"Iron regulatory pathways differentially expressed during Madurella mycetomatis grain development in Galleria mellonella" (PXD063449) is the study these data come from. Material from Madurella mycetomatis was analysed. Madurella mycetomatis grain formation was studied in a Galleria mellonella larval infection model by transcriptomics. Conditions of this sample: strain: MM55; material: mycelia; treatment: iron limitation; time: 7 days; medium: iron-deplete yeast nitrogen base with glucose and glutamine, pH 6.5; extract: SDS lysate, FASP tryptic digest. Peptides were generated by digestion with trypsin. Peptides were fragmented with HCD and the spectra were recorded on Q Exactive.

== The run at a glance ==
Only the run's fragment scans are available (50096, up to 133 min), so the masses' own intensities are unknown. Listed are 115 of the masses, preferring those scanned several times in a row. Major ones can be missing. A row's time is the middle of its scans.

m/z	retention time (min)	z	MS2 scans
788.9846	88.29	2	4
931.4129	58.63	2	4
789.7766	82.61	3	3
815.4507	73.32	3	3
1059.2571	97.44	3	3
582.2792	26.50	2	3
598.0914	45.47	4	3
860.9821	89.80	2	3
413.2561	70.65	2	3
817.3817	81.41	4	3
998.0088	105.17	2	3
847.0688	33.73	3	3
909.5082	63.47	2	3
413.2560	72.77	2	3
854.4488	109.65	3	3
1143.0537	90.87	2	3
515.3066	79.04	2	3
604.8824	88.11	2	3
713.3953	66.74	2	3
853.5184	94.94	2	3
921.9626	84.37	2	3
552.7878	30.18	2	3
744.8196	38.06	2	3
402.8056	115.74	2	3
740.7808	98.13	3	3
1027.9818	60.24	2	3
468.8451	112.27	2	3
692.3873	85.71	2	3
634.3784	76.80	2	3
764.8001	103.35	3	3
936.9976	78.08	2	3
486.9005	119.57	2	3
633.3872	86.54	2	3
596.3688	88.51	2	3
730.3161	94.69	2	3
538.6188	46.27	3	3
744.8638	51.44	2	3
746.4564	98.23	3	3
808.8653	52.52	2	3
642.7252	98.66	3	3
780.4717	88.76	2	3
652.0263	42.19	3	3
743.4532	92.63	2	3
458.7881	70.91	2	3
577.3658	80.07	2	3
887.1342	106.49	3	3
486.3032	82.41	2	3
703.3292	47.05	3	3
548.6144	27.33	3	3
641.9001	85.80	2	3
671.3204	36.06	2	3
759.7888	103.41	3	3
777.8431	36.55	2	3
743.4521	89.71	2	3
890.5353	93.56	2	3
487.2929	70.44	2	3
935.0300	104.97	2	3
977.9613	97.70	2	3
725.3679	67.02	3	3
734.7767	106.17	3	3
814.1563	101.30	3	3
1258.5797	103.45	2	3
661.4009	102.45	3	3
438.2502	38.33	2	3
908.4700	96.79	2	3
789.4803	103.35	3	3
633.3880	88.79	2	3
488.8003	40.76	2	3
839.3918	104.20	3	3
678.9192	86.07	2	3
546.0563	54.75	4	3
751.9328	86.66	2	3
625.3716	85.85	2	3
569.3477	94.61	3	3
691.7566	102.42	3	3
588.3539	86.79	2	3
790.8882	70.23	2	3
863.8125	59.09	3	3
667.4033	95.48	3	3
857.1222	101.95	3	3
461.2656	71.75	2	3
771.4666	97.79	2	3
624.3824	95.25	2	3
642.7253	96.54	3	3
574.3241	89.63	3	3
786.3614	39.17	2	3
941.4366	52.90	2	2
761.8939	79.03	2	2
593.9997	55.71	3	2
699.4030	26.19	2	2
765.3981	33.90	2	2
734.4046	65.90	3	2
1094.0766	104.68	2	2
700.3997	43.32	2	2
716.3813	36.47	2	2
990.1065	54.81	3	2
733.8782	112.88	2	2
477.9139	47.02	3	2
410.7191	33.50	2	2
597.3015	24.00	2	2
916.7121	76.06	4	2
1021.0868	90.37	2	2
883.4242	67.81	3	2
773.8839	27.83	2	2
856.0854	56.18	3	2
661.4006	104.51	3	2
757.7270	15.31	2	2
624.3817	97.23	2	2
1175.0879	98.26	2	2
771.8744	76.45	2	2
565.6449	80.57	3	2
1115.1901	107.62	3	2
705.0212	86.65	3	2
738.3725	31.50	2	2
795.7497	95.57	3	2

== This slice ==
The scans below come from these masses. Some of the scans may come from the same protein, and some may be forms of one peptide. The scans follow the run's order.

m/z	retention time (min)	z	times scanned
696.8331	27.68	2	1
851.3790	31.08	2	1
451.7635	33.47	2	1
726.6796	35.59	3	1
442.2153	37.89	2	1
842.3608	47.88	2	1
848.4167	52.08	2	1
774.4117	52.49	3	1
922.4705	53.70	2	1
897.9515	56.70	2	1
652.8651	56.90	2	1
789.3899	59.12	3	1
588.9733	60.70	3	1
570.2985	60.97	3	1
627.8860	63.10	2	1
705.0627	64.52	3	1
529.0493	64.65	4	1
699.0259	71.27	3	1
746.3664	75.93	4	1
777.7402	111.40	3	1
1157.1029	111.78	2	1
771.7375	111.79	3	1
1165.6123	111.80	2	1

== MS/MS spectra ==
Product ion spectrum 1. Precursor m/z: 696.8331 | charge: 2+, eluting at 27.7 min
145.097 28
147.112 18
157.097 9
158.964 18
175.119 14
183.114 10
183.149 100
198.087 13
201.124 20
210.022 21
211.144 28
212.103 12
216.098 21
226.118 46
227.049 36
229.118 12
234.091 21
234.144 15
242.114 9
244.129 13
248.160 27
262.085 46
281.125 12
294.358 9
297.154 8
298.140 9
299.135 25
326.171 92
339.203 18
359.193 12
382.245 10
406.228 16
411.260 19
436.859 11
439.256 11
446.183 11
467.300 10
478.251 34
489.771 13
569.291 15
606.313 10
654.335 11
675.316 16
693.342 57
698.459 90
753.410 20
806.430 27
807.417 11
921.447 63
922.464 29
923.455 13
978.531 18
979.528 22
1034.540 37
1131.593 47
Peptide call: TC[+57.0215]PIDISQTETK - 0.90
Source protein: T-complex protein 1 subunit theta (MMYC01_200270, A0A175WI89)
Ion assignments: 147.112 [y1] | 248.160 [y2] | 478.251 [y4] | 606.313 [y5] | 693.342 [y6] | 806.430 [y7] | 921.447 [y8] | 1034.540 [y9] | 1131.593 [y10] | 262.085 [b2] | 359.193 [y3-H2O] | 234.091 [a2] | 326.171 [internal PID] | 439.256 [internal PIDI]

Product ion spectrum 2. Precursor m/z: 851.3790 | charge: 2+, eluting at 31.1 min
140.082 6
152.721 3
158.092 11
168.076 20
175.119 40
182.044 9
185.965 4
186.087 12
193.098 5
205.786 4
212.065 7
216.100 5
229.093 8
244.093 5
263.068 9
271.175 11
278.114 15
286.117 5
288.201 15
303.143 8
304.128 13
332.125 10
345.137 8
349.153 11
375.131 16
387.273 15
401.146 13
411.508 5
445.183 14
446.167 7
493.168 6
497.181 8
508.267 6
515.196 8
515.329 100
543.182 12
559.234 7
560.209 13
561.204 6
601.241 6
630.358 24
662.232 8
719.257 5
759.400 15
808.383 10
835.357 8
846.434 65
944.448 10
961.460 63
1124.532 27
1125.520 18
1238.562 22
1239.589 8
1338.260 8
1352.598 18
Peptide call: QGYNNYDSEDGAVLR picked at isotope +1 - 0.99
Source protein: T-complex protein 1 subunit theta (MMYC01_200270, A0A175WI89)
Ion assignments: 175.119 [y1] | 288.201 [y2] | 387.273 [y3] | 515.329 [y5] | 630.358 [y6] | 759.400 [y7] | 846.434 [y8] | 961.460 [y9] | 1124.532 [y10] | 1238.562 [y11] | 1352.598 [y12] | 186.087 [b2] | 349.153 [b3] | 271.175 [y2-NH3] | 944.448 [y9-NH3] | 168.076 [b2-H2O] | 332.125 [b3-NH3] | 445.183 [b4-H2O] | 446.167 [b4-NH3] | 559.234 [b5-H2O] | 560.209 [b5-NH3] | 158.092 [a2] | 229.093 [internal NN] | 244.093 [internal DGA] | 278.114 [internal YN]

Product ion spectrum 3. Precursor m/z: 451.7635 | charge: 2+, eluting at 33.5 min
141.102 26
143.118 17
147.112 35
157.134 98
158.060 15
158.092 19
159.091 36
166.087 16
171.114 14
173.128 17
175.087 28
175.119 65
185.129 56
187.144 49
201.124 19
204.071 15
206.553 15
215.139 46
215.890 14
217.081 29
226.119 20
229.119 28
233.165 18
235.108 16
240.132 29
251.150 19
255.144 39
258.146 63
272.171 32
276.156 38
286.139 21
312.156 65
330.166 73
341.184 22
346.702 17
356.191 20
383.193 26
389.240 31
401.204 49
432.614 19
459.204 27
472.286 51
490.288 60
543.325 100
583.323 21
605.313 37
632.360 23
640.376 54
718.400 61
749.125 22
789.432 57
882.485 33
Peptide call: IALDTLEK - 0.99
Source protein: T-complex protein 1 subunit theta (MMYC01_200270, A0A175WI89)
Ion assignments: 147.112 [y1] | 276.156 [y2] | 389.240 [y3] | 490.288 [y4] | 605.313 [y5] | 718.400 [y6] | 789.432 [y7] | 185.129 [b2] | 258.146 [y2-H2O] | 157.134 [a2] | 312.156 [internal LDT-H2O] | 330.166 [internal LDT] | 401.204 [internal ALDT]

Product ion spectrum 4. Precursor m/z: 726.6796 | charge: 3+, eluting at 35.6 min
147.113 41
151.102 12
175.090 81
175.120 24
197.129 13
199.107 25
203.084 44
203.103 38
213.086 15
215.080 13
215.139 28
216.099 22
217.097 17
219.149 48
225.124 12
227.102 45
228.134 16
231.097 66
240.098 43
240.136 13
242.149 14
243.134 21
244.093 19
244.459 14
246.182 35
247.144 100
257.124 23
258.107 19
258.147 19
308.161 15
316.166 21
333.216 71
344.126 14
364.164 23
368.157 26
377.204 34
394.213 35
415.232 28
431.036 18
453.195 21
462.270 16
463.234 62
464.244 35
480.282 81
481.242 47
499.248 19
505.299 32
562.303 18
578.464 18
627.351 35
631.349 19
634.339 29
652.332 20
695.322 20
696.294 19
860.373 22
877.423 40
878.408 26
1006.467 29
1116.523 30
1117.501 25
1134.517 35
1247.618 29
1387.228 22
Peptide call: AMTELEQQLQENEEKTEK - 0.99
Source protein: Structural maintenance of chromosomes protein (MMYC01_200275, A0A175WHE4)
Ion assignments: 147.113 [y1] | 377.204 [y3] | 505.299 [y4] | 634.339 [y5] | 877.423 [y7] | 1006.467 [y8] | 1134.517 [y9] | 1247.618 [y10] | 203.084 [b2] | 258.147 [y2-H2O] | 1116.523 [y9-H2O] | 1117.501 [y9-NH3] | 175.090 [a2] | 499.248 [internal LEQQ]

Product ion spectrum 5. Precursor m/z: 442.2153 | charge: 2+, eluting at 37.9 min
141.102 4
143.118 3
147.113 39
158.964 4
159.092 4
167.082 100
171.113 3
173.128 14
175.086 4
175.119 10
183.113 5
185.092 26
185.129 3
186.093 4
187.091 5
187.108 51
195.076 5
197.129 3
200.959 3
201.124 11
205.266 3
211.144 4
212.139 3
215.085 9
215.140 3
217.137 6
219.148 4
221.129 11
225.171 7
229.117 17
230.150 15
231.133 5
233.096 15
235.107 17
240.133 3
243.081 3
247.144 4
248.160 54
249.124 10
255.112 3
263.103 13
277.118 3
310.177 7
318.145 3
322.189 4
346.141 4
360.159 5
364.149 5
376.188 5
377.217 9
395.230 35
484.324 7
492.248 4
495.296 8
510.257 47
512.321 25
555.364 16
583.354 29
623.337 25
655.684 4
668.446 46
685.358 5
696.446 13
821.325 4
Peptide call: EMLDFTK - 0.90
Source protein: T-complex protein 1 subunit theta (MMYC01_200270, A0A175WI89)
Ion assignments: 147.113 [y1] | 248.160 [y2] | 395.230 [y3] | 510.257 [y4] | 623.337 [y5] | 230.150 [y2-H2O] | 231.133 [y2-NH3] | 377.217 [y3-H2O] | 492.248 [y4-H2O] | 243.081 [b2-H2O] | 233.096 [a2] | 346.141 [internal DFT-H2O] | 360.159 [internal MLD] | 364.149 [internal DFT] | 376.188 [internal LDF]

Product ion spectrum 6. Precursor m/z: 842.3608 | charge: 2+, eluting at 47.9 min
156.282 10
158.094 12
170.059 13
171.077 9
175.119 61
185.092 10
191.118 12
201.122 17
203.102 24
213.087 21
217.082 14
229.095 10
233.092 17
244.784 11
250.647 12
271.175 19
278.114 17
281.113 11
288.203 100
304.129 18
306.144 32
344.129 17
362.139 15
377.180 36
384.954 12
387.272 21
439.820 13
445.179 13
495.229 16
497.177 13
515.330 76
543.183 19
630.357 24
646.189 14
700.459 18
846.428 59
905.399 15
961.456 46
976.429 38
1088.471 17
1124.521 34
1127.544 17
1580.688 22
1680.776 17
Peptide call: [-17.0265]-QGYNNYDSEDGAVLR - 0.90
Source protein: T-complex protein 1 subunit theta (MMYC01_200270, A0A175WI89)
Ion assignments: 175.119 [y1] | 288.203 [y2] | 387.272 [y3] | 515.330 [y5] | 630.357 [y6] | 846.428 [y8] | 961.456 [y9] | 1124.521 [y10] | 158.094 [y1-NH3] | 271.175 [y2-NH3] | 543.183 [b5-NH3] | 304.129 [a3] | 217.082 [internal SE] | 229.095 [internal NN] | 278.114 [internal YN]

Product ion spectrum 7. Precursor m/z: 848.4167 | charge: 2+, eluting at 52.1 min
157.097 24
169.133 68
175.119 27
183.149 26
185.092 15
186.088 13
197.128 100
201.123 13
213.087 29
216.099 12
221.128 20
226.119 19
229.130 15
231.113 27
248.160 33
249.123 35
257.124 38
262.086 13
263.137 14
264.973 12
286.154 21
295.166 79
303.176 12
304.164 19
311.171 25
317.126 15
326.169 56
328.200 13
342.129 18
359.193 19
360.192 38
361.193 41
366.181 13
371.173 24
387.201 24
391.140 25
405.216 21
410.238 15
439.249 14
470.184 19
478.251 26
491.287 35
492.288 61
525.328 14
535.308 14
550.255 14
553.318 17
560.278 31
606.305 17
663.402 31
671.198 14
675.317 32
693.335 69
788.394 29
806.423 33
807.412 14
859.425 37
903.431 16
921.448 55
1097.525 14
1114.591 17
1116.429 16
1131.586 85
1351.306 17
Relative to scan 1, this peptide measures about 303.17 Da heavier. The peaks in common include that scan's y2, y4, y5, y6, y7, y8 and y10.
Peptide call: GVFTC[+57.0215]PIDISQTETK - 0.99
Source protein: T-complex protein 1 subunit theta (MMYC01_200270, A0A175WI89)
Ion assignments: 248.160 [y2] | 478.251 [y4] | 606.305 [y5] | 693.335 [y6] | 806.423 [y7] | 921.448 [y8] | 1131.586 [y10] | 157.097 [b2] | 304.164 [b3] | 405.216 [b4] | 359.193 [y3-H2O] | 903.431 [y8-H2O] | 286.154 [b3-H2O] | 387.201 [b4-H2O] | 326.169 [internal PID] | 371.173 [internal C[+57.0215]PI]

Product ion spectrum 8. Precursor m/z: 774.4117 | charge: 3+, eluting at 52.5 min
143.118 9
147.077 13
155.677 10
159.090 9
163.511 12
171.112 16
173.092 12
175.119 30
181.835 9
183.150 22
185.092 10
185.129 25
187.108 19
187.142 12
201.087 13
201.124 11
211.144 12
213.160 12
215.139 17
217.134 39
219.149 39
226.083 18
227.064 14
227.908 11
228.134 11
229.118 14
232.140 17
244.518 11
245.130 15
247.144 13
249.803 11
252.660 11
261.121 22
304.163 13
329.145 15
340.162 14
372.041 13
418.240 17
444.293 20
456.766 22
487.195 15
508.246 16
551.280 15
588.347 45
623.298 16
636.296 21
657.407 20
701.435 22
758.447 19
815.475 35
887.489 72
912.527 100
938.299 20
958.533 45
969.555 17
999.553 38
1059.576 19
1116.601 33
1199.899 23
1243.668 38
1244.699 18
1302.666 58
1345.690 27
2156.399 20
Peptide call: SYKEQTVIEPFSPGTNVIVGR - 0.99
Source protein: Structural maintenance of chromosomes protein (MMYC01_200275, A0A175WHE4)
Ion assignments: 175.119 [y1] | 232.140 [y2] | 444.293 [y4] | 657.407 [y6] | 758.447 [y7] | 815.475 [y8] | 912.527 [y9] | 456.766 [y9²⁺] | 999.553 [y10] | 1243.668 [y12] | 508.246 [b4] | 636.296 [b5]

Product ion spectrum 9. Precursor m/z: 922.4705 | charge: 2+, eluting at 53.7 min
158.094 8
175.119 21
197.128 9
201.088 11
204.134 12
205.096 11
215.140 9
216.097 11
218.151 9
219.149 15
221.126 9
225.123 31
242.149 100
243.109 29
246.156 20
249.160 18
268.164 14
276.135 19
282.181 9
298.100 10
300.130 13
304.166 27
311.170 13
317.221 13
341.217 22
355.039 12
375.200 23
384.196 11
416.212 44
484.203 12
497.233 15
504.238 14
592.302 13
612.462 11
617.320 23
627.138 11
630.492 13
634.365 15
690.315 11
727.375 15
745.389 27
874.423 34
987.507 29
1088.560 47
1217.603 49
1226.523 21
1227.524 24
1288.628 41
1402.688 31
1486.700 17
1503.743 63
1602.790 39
Peptide call: LQVTNAETLEQLEEAR - 0.99
Source protein: Structural maintenance of chromosomes protein (MMYC01_200275, A0A175WHE4)
Ion assignments: 175.119 [y1] | 246.156 [y2] | 375.200 [y3] | 504.238 [y4] | 617.320 [y5] | 745.389 [y6] | 874.423 [y7] | 987.507 [y8] | 1088.560 [y9] | 1217.603 [y10] | 1288.628 [y11] | 1402.688 [y12] | 1503.743 [y13] | 1602.790 [y14] | 242.149 [b2] | 341.217 [b3] | 158.094 [y1-NH3] | 727.375 [y6-H2O] | 1486.700 [y13-NH3] | 225.123 [b2-NH3] | 197.128 [internal TL-H2O] | 201.088 [internal AE] | 215.140 [internal TL] | 216.097 [internal TN]

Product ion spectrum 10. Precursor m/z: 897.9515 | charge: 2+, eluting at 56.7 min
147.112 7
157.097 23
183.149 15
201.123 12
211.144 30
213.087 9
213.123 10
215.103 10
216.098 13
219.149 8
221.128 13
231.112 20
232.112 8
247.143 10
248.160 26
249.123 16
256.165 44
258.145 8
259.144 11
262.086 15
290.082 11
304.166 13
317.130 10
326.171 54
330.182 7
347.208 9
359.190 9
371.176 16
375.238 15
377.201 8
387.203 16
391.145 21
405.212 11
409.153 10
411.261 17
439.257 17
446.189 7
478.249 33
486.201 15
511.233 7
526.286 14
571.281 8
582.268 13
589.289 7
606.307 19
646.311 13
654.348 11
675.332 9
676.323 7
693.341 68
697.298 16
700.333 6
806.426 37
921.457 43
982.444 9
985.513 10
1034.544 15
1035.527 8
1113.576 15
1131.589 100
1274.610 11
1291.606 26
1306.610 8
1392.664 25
Compared with scan 7, the neutral mass is about 99.07 Da heavier. The peaks in common include scan 7's y2, y4, y5, y6, y7, y8 and y10. Moved by the same mass: that scan's b2 to 256.165 (b3 here).
Peptide call: VGVFTC[+57.0215]PIDISQTETK - 0.99
Source protein: T-complex protein 1 subunit theta (MMYC01_200270, A0A175WI89)
Ion assignments: 147.112 [y1] | 248.160 [y2] | 377.201 [y3] | 478.249 [y4] | 606.307 [y5] | 693.341 [y6] | 806.426 [y7] | 921.457 [y8] | 1034.544 [y9] | 1131.589 [y10] | 1291.606 [y11] | 646.311 [y11²⁺] | 1392.664 [y12] | 157.097 [b2] | 256.165 [b3] | 359.190 [y3-H2O] | 589.289 [y5-NH3] | 675.332 [y6-H2O] | 1113.576 [y10-H2O] | 183.149 [internal PI-CO] | 201.123 [internal IS] | 211.144 [internal PI] | 216.098 [internal SQ] | 219.149 [internal VF-CO] | 221.128 [internal FT-CO] | 231.112 [internal FT-H2O] | 247.143 [internal VF] | 249.123 [internal FT] | 262.086 [internal TC[+57.0215]] | 304.166 [internal GVF] | 326.171 [internal PID] | 371.176 [internal C[+57.0215]PI] | 391.145 [internal FTC[+57.0215]-H2O] | 405.212 [internal GVFT] | 409.153 [internal FTC[+57.0215]] | 439.257 [internal PIDI] | 446.189 [internal SQTE] | 486.201 [internal C[+57.0215]PID] | 526.286 [internal PIDIS] | 654.348 [internal PIDISQ]
Likely co-fragmented peptide: VGIC[+57.0215]EQQWVDAGFC[+57.0215]K (2+, m/z 898.91): 511.233 [y4] | 582.268 [y5] | 697.298 [y6] | 982.444 [y8]

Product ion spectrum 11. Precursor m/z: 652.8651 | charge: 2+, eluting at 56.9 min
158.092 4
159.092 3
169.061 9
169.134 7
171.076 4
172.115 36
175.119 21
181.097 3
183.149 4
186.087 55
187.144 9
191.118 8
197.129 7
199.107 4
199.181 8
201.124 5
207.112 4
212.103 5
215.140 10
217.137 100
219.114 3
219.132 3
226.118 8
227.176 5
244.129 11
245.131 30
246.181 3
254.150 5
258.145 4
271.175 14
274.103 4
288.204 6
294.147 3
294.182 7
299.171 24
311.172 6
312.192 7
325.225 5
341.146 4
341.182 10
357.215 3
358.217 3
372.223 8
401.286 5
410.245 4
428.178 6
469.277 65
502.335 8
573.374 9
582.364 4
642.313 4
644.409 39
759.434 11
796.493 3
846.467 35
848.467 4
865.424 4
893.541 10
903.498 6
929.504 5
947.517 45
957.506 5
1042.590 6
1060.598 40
Peptide call: MILTSDAATILR - 0.99
Source protein: T-complex protein 1 subunit theta (MMYC01_200270, A0A175WI89)
Ion assignments: 175.119 [y1] | 288.204 [y2] | 401.286 [y3] | 502.335 [y4] | 573.374 [y5] | 644.409 [y6] | 759.434 [y7] | 846.467 [y8] | 947.517 [y9] | 1060.598 [y10] | 245.131 [b2] | 358.217 [b3] | 158.092 [y1-NH3] | 271.175 [y2-NH3] | 929.504 [y9-H2O] | 1042.590 [y10-H2O] | 217.137 [a2] | 187.144 [internal LT-CO] | 197.129 [internal LT-H2O] | 199.181 [internal IL-CO] | 215.140 [internal LT] | 226.118 [internal AAT-H2O] | 227.176 [internal IL] | 244.129 [internal AAT] | 274.103 [internal SDA] | 357.215 [internal AATI]

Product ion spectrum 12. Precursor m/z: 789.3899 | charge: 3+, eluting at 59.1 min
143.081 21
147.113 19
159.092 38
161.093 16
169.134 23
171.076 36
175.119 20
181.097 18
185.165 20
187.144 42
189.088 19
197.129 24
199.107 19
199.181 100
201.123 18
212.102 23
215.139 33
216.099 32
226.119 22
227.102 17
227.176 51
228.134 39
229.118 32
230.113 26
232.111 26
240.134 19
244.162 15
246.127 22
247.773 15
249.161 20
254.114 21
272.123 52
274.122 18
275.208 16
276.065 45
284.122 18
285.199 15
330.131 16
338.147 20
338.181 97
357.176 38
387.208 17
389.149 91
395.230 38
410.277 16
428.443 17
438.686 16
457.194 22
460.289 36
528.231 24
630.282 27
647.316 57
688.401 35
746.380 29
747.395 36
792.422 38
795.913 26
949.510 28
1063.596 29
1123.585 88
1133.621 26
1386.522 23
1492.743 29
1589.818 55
Peptide call: TSTIDC[+57.0215]VPTEEALNFVEGQKK - 0.90
Source protein: Structural maintenance of chromosomes protein (MMYC01_200275, A0A175WHE4)
Ion assignments: 147.113 [y1] | 275.208 [y2] | 460.289 [y4] | 688.401 [y6] | 949.510 [y8] | 1133.621 [y10] | 1589.818 [y14] | 189.088 [b2] | 171.076 [b2-H2O] | 272.123 [b3-H2O] | 161.093 [a2]

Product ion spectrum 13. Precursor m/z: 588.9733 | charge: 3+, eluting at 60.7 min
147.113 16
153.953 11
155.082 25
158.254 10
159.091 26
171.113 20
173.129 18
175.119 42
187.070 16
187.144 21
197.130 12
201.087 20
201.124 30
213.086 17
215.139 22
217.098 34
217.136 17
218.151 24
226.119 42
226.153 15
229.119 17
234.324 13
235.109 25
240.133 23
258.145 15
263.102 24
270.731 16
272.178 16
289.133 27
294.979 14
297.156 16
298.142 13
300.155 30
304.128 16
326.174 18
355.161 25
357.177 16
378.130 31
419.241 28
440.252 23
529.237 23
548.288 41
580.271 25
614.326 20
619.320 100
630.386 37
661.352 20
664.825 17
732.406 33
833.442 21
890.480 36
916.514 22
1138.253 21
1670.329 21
Peptide call: EKDIPGAYGTLAELMR picked at isotope +1 - 0.99
Source protein: Structural maintenance of chromosomes protein (MMYC01_200275, A0A175WHE4)
Ion assignments: 175.119 [y1] | 419.241 [y3] | 548.288 [y4] | 619.320 [y5] | 732.406 [y6] | 833.442 [y7] | 890.480 [y8] | 258.145 [b2] | 289.133 [y2-NH3] | 240.133 [b2-H2O] | 355.161 [b3-H2O] | 664.825 [b13-NH3²⁺] | 226.119 [internal PGA]

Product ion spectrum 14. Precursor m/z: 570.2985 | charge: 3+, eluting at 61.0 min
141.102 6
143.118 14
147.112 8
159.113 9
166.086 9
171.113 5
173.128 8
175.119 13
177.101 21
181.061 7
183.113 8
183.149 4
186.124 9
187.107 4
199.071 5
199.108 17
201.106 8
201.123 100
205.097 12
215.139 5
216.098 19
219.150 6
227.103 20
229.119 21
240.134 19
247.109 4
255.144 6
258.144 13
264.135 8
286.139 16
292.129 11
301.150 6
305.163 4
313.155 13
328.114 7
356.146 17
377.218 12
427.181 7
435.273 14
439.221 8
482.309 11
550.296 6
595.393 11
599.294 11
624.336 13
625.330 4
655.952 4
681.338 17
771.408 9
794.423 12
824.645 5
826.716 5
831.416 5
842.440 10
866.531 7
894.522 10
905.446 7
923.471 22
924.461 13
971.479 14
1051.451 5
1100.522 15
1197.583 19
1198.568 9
Peptide call: DLGILPEEAFGKYEK - 0.99
Source protein: Structural maintenance of chromosomes protein (MMYC01_200275, A0A175WHE4)
Ion assignments: 147.112 [y1] | 439.221 [y3] | 624.336 [y5] | 771.408 [y6] | 842.440 [y7] | 971.479 [y8] | 1100.522 [y9] | 1197.583 [y10] | 599.294 [y10²⁺] | 229.119 [b2] | 286.139 [b3] | 550.296 [y4-NH3] | 201.123 [a2] | 258.144 [a3] | 356.146 [internal PEE] | 427.181 [internal PEEA]

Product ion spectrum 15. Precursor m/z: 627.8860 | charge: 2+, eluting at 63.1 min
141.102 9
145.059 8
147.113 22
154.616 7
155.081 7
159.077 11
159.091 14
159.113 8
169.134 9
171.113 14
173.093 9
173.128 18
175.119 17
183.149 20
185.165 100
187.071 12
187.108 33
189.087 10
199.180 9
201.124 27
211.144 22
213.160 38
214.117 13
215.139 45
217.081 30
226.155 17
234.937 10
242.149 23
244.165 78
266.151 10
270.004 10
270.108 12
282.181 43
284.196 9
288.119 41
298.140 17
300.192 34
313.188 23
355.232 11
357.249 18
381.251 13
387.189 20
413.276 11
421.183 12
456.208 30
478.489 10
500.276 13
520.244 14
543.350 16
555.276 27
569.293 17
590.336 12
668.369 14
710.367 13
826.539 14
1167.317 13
Peptide call: LVSEAVLSVLPK - 0.99
Source protein: T-complex protein 1 subunit theta (MMYC01_200270, A0A175WI89)
Ion assignments: 147.113 [y1] | 244.165 [y2] | 357.249 [y3] | 543.350 [y5] | 826.539 [y8] | 213.160 [b2] | 300.192 [b3] | 500.276 [b5] | 226.155 [y2-H2O] | 282.181 [b3-H2O] | 185.165 [a2] | 270.108 [internal SEA-H2O] | 284.196 [internal AVL] | 288.119 [internal SEA] | 387.189 [internal VSEA] | 413.276 [internal LSVL]

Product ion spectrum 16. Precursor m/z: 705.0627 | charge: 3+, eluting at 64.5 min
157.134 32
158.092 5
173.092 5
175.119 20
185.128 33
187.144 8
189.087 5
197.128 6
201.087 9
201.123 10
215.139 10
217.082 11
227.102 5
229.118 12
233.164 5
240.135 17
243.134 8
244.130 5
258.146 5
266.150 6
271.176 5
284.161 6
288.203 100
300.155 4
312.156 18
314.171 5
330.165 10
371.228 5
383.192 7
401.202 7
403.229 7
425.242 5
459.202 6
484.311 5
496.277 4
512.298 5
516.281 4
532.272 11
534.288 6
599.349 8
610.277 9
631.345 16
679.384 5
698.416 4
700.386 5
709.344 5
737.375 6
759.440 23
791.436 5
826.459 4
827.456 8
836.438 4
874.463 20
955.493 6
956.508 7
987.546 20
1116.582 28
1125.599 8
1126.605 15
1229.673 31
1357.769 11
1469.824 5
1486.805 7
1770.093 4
Compared with scan 3, this peptide measures about 1210.65 Da heavier. The peaks in common include scan 3's b2. Moved by the same mass: scan 3's y1 to 1357.769 (y11 here), y2 to 1486.805 (y12 here).
Peptide call: IALDTLEKLEIDKVEDLR - 0.99
Source protein: T-complex protein 1 subunit theta (MMYC01_200270, A0A175WI89)
Ion assignments: 175.119 [y1] | 288.203 [y2] | 403.229 [y3] | 532.272 [y4] | 631.345 [y5] | 759.440 [y6] | 874.463 [y7] | 987.546 [y8] | 1116.582 [y9] | 1229.673 [y10] | 1357.769 [y11] | 679.384 [y11²⁺] | 1486.805 [y12] | 185.128 [b2] | 158.092 [y1-NH3] | 271.176 [y2-NH3] | 956.508 [y16-NH3²⁺] | 496.277 [b5-H2O] | 157.134 [a2] | 187.144 [internal TL-CO] | 189.087 [internal DT-CO] | 197.128 [internal TL-H2O] | 201.123 [internal LD-CO] | 215.139 [internal TL] | 217.082 [internal DT] | 229.118 [internal LD] | 240.135 [internal EK-H2O] | 243.134 [internal LE] | 244.130 [internal DK] | 258.146 [internal EK] | 300.155 [internal ALD] | 312.156 [internal LDT-H2O] | 330.165 [internal LDT] | 371.228 [internal LEK] | 401.202 [internal ALDT] | 484.311 [internal LEKL]

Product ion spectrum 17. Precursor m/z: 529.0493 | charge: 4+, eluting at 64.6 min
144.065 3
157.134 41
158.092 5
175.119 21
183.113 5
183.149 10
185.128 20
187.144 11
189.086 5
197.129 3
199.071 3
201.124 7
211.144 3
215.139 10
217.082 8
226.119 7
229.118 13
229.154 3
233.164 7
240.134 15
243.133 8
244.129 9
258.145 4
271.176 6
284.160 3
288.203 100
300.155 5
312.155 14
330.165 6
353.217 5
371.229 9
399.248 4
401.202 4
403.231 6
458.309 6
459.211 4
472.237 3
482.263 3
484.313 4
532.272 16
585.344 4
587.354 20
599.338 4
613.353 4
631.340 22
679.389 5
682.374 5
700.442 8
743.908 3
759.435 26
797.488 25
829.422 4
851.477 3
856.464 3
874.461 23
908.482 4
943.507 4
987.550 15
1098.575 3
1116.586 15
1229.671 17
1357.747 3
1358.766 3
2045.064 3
The same neutral mass as scan 16, in a different charge state and at about the same time. The peaks in common include that scan's y4, y5, y6, y7, y8, y9, y10 and y11²⁺.
Peptide call: IALDTLEKLEIDKVEDLR - 0.99
Source protein: T-complex protein 1 subunit theta (MMYC01_200270, A0A175WI89)
Ion assignments: 175.119 [y1] | 288.203 [y2] | 403.231 [y3] | 532.272 [y4] | 631.340 [y5] | 759.435 [y6] | 874.461 [y7] | 987.550 [y8] | 1116.586 [y9] | 1229.671 [y10] | 679.389 [y11²⁺] | 743.908 [y12²⁺] | 908.482 [y15²⁺] | 185.128 [b2] | 158.092 [y1-NH3] | 271.176 [y2-NH3] | 1098.575 [y9-H2O] | 157.134 [a2] | 187.144 [internal TL-CO] | 189.086 [internal DT-CO] | 197.129 [internal TL-H2O] | 199.071 [internal DT-H2O] | 201.124 [internal LD-CO] | 215.139 [internal TL] | 217.082 [internal DT] | 229.118 [internal LD] | 240.134 [internal EK-H2O] | 243.133 [internal LE] | 244.129 [internal DK] | 258.145 [internal EK] | 300.155 [internal ALD] | 312.155 [internal LDT-H2O] | 330.165 [internal LDT] | 353.217 [internal LEK-H2O] | 371.229 [internal LEK] | 401.202 [internal ALDT] | 459.211 [internal DTLE] | 472.237 [internal DKVE] | 484.313 [internal LEKL]

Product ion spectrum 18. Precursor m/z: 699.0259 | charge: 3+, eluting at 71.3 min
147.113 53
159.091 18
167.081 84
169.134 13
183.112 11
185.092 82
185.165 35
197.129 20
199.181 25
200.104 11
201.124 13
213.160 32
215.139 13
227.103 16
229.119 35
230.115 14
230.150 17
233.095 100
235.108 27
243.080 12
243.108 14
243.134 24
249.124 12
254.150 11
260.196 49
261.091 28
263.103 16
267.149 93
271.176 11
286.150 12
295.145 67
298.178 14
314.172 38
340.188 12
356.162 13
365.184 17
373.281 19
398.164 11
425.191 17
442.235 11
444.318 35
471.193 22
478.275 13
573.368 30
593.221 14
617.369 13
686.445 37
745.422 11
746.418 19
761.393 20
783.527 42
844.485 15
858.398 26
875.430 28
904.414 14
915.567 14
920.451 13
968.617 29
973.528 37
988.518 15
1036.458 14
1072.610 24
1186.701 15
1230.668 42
Peptide call: EMLDFTKGEETQLEAIIK - 0.99
Source protein: T-complex protein 1 subunit theta (MMYC01_200270, A0A175WI89)
Ion assignments: 147.113 [y1] | 260.196 [y2] | 373.281 [y3] | 444.318 [y4] | 573.368 [y5] | 686.445 [y6] | 1230.668 [y11] | 261.091 [b2] | 243.080 [b2-H2O] | 356.162 [b3-H2O] | 471.193 [b4-H2O] | 904.414 [b8-H2O] | 233.095 [a2] | 314.172 [internal LEA]

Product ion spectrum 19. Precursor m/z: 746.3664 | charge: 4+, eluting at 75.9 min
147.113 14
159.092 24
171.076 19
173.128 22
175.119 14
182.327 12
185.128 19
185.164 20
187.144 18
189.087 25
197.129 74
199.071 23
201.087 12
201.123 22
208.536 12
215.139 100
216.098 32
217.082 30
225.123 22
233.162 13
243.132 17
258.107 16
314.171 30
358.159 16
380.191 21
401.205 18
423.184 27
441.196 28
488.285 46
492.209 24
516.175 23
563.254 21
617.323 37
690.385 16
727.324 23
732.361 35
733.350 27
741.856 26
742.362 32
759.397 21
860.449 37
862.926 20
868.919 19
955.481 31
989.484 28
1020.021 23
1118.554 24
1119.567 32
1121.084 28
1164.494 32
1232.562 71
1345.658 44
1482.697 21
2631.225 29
Peptide call: ELDTSQASIEALIEHLDQEKDEAIER - 0.99
Source protein: Structural maintenance of chromosomes protein (MMYC01_200275, A0A175WHE4)
Ion assignments: 175.119 [y1] | 488.285 [y4] | 617.323 [y5] | 732.361 [y6] | 860.449 [y7] | 989.484 [y8] | 1232.562 [y10] | 1345.658 [y11] | 1482.697 [y12] | 741.856 [y12²⁺] | 862.926 [y14²⁺] | 1119.567 [y19²⁺] | 243.132 [b2] | 358.159 [b3] | 733.350 [y12-NH3²⁺] | 225.123 [b2-H2O] | 441.196 [b4-H2O] | 727.324 [b7-H2O] | 215.139 [a2] | 171.076 [internal TS-H2O] | 173.128 [internal SI-CO] | 185.128 [internal AL] | 189.087 [internal TS] | 199.071 [internal DT-H2O] | 201.087 [internal EA] | 201.123 [internal SI] | 216.098 [internal SQ] | 217.082 [internal DT] | 258.107 [internal QE] | 314.171 [internal IEA] | 380.191 [internal IEH] | 401.205 [internal ASIE] | 742.362 [y12²⁺+i]

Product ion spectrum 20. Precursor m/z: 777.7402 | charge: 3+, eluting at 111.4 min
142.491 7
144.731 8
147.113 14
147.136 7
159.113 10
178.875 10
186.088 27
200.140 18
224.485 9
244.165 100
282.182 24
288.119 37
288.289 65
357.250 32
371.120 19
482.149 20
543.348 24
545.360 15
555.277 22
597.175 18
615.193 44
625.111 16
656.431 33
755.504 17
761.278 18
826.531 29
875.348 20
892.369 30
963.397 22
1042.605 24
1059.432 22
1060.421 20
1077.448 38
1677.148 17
Compared with scan 15, this peptide measures about 1076.44 Da heavier. Recurring here: that scan's y1, y2, y3, y5 and y8.
Peptide call: QN[+0.9840]GSEDFLANLVSEAVLSVLPK - 0.99
Source protein: T-complex protein 1 subunit theta (MMYC01_200270, A0A175WI89)
Ion assignments: 147.113 [y1] | 244.165 [y2] | 357.250 [y3] | 543.348 [y5] | 656.431 [y6] | 755.504 [y7] | 826.531 [y8] | 1042.605 [y10] | 892.369 [b8] | 963.397 [b9] | 1077.448 [b10] | 371.120 [b4-NH3] | 615.193 [b6-NH3] | 761.278 [b7-H2O] | 875.348 [b8-NH3] | 1059.432 [b10-H2O] | 1060.421 [b10-NH3] | 186.088 [internal AN] | 288.119 [internal SEA]

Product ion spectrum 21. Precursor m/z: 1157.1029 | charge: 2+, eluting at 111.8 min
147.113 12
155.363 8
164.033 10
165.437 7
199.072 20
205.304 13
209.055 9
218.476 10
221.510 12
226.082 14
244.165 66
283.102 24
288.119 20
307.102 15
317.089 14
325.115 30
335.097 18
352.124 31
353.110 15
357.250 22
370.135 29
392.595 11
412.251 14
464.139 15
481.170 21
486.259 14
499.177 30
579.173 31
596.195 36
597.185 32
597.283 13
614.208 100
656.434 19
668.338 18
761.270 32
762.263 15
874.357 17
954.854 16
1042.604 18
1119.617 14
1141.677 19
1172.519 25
Relative to scan 20, the neutral mass is about 18.01 Da lighter. The peaks in common include that scan's y1, y2, y3, y6 and y10. Moved by the same mass: that scan's b8 to 874.357.
Peptide call: [-17.0265]-QNGSEDFLANLVSEAVLSVLPK - 0.99
Source protein: T-complex protein 1 subunit theta (MMYC01_200270, A0A175WI89)
Ion assignments: 147.113 [y1] | 244.165 [y2] | 357.250 [y3] | 656.434 [y6] | 1042.604 [y10] | 1141.677 [y11] | 226.082 [b2] | 283.102 [b3] | 370.135 [b4] | 499.177 [b5] | 614.208 [b6] | 761.270 [b7] | 874.357 [b8] | 1172.519 [b11] | 209.055 [b2-NH3] | 352.124 [b4-H2O] | 353.110 [b4-NH3] | 481.170 [b5-H2O] | 596.195 [b6-H2O] | 597.185 [b6-NH3] | 288.119 [internal SEA] | 412.251 [internal LANL]

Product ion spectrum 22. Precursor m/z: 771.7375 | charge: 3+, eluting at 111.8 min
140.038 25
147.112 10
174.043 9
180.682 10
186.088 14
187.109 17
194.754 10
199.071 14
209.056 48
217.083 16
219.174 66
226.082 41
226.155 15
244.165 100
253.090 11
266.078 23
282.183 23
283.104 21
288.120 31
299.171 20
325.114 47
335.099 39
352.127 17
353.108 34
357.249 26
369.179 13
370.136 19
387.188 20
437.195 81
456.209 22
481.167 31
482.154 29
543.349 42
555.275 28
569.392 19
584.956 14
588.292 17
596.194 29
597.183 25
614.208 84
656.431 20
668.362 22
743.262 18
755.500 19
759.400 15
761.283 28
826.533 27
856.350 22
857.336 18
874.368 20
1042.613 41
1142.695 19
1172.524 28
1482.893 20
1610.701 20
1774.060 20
The same neutral mass as scan 21, at another charge and at about the same time. The peaks in common include that scan's b7, b8, b11, y1, y2, y3, y6 and y10.
Peptide call: [-17.0265]-QNGSEDFLANLVSEAVLSVLPK - 0.99
Source protein: T-complex protein 1 subunit theta (MMYC01_200270, A0A175WI89)
Ion assignments: 147.112 [y1] | 244.165 [y2] | 357.249 [y3] | 543.349 [y5] | 656.431 [y6] | 755.500 [y7] | 826.533 [y8] | 1042.613 [y10] | 226.082 [b2] | 283.104 [b3] | 370.136 [b4] | 614.208 [b6] | 761.283 [b7] | 874.368 [b8] | 1172.524 [b11] | 226.155 [y2-H2O] | 209.056 [b2-NH3] | 266.078 [b3-NH3] | 352.127 [b4-H2O] | 353.108 [b4-NH3] | 481.167 [b5-H2O] | 482.154 [b5-NH3] | 596.194 [b6-H2O] | 597.183 [b6-NH3] | 743.262 [b7-H2O] | 856.350 [b8-H2O] | 857.336 [b8-NH3] | 186.088 [internal AN] | 187.109 [internal VS] | 199.071 [internal SE-H2O] | 217.083 [internal SE] | 288.120 [internal SEA] | 299.171 [internal LAN] | 387.188 [internal VSEA]

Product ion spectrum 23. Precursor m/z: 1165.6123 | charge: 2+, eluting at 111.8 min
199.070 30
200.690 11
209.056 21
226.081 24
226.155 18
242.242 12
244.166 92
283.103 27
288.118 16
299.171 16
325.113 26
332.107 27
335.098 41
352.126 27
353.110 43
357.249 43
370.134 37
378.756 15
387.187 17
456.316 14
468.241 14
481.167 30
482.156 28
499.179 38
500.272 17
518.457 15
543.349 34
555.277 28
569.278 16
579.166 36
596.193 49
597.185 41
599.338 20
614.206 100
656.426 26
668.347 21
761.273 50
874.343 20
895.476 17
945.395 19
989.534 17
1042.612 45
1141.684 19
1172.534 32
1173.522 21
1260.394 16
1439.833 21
Relative to scan 20, the neutral mass is about 0.99 Da lighter. The peaks in common include that scan's y2, y3, y5, y6 and y10.
Peptide call: QNGSEDFLANLVSEAVLSVLPK - 0.90
Source protein: T-complex protein 1 subunit theta (MMYC01_200270, A0A175WI89)
Ion assignments: 244.166 [y2] | 357.249 [y3] | 456.316 [y4] | 543.349 [y5] | 656.426 [y6] | 1042.612 [y10] | 1141.684 [y11] | 1439.833 [y14] | 226.155 [y2-H2O] | 226.081 [b2-NH3] | 283.103 [b3-NH3] | 370.134 [b4-NH3] | 499.179 [b5-NH3] | 614.206 [b6-NH3] | 761.273 [b7-NH3] | 874.343 [b8-NH3] | 945.395 [b9-NH3] | 1172.534 [b11-NH3] | 288.118 [internal SEA] | 299.171 [internal LAN] | 332.107 [internal SED] | 387.187 [internal VSEA]

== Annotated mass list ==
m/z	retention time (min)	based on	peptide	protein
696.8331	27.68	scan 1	TC[+57.0215]PIDISQTETK	T-complex protein 1 subunit theta (A0A175WI89)
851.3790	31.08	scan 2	QGYNNYDSEDGAVLR picked at isotope +1	T-complex protein 1 subunit theta (A0A175WI89)
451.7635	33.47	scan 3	IALDTLEK	T-complex protein 1 subunit theta (A0A175WI89)
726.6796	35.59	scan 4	AMTELEQQLQENEEKTEK	Structural maintenance of chromosomes protein (A0A175WHE4)
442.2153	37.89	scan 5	EMLDFTK	T-complex protein 1 subunit theta (A0A175WI89)
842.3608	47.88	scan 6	[-17.0265]-QGYNNYDSEDGAVLR	T-complex protein 1 subunit theta (A0A175WI89)
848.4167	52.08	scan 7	GVFTC[+57.0215]PIDISQTETK	T-complex protein 1 subunit theta (A0A175WI89)
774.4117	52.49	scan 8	SYKEQTVIEPFSPGTNVIVGR	Structural maintenance of chromosomes protein (A0A175WHE4)
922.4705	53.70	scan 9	LQVTNAETLEQLEEAR	Structural maintenance of chromosomes protein (A0A175WHE4)
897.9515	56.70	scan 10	VGVFTC[+57.0215]PIDISQTETK	T-complex protein 1 subunit theta (A0A175WI89)
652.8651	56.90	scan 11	MILTSDAATILR	T-complex protein 1 subunit theta (A0A175WI89)
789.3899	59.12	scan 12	TSTIDC[+57.0215]VPTEEALNFVEGQKK	Structural maintenance of chromosomes protein (A0A175WHE4)
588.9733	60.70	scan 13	EKDIPGAYGTLAELMR picked at isotope +1	Structural maintenance of chromosomes protein (A0A175WHE4)
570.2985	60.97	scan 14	DLGILPEEAFGKYEK	Structural maintenance of chromosomes protein (A0A175WHE4)
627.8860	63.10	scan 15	LVSEAVLSVLPK	T-complex protein 1 subunit theta (A0A175WI89)
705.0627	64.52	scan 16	IALDTLEKLEIDKVEDLR	T-complex protein 1 subunit theta (A0A175WI89)
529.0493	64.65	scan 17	IALDTLEKLEIDKVEDLR	T-complex protein 1 subunit theta (A0A175WI89)
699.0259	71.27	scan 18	EMLDFTKGEETQLEAIIK	T-complex protein 1 subunit theta (A0A175WI89)
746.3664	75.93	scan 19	ELDTSQASIEALIEHLDQEKDEAIER	Structural maintenance of chromosomes protein (A0A175WHE4)
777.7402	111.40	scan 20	QN[+0.9840]GSEDFLANLVSEAVLSVLPK	T-complex protein 1 subunit theta (A0A175WI89)
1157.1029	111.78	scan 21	[-17.0265]-QNGSEDFLANLVSEAVLSVLPK	T-complex protein 1 subunit theta (A0A175WI89)
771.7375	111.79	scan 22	[-17.0265]-QNGSEDFLANLVSEAVLSVLPK	T-complex protein 1 subunit theta (A0A175WI89)
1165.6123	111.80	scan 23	QNGSEDFLANLVSEAVLSVLPK	T-complex protein 1 subunit theta (A0A175WI89)

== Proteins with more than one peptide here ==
- Scans 1, 2, 3, 5, 6, 7, 10, 11, 15, 16, 17, 18, 20, 21, 22 and 23: 11 peptides of T-complex protein 1 subunit theta (MMYC01_200270, A0A175WI89). These scans cover residues 16-30, 62-73, 137-154, 171-192, 239-254 and 264-281 of its 547 residues.
- Scans 4, 8, 9, 12, 13, 14 and 19: 7 peptides of Structural maintenance of chromosomes protein (MMYC01_200275, A0A175WHE4). These scans cover residues 13-33, 231-246, 518-533, 863-880, 936-950, 997-1022 and 1179-1199 of its 1199 residues.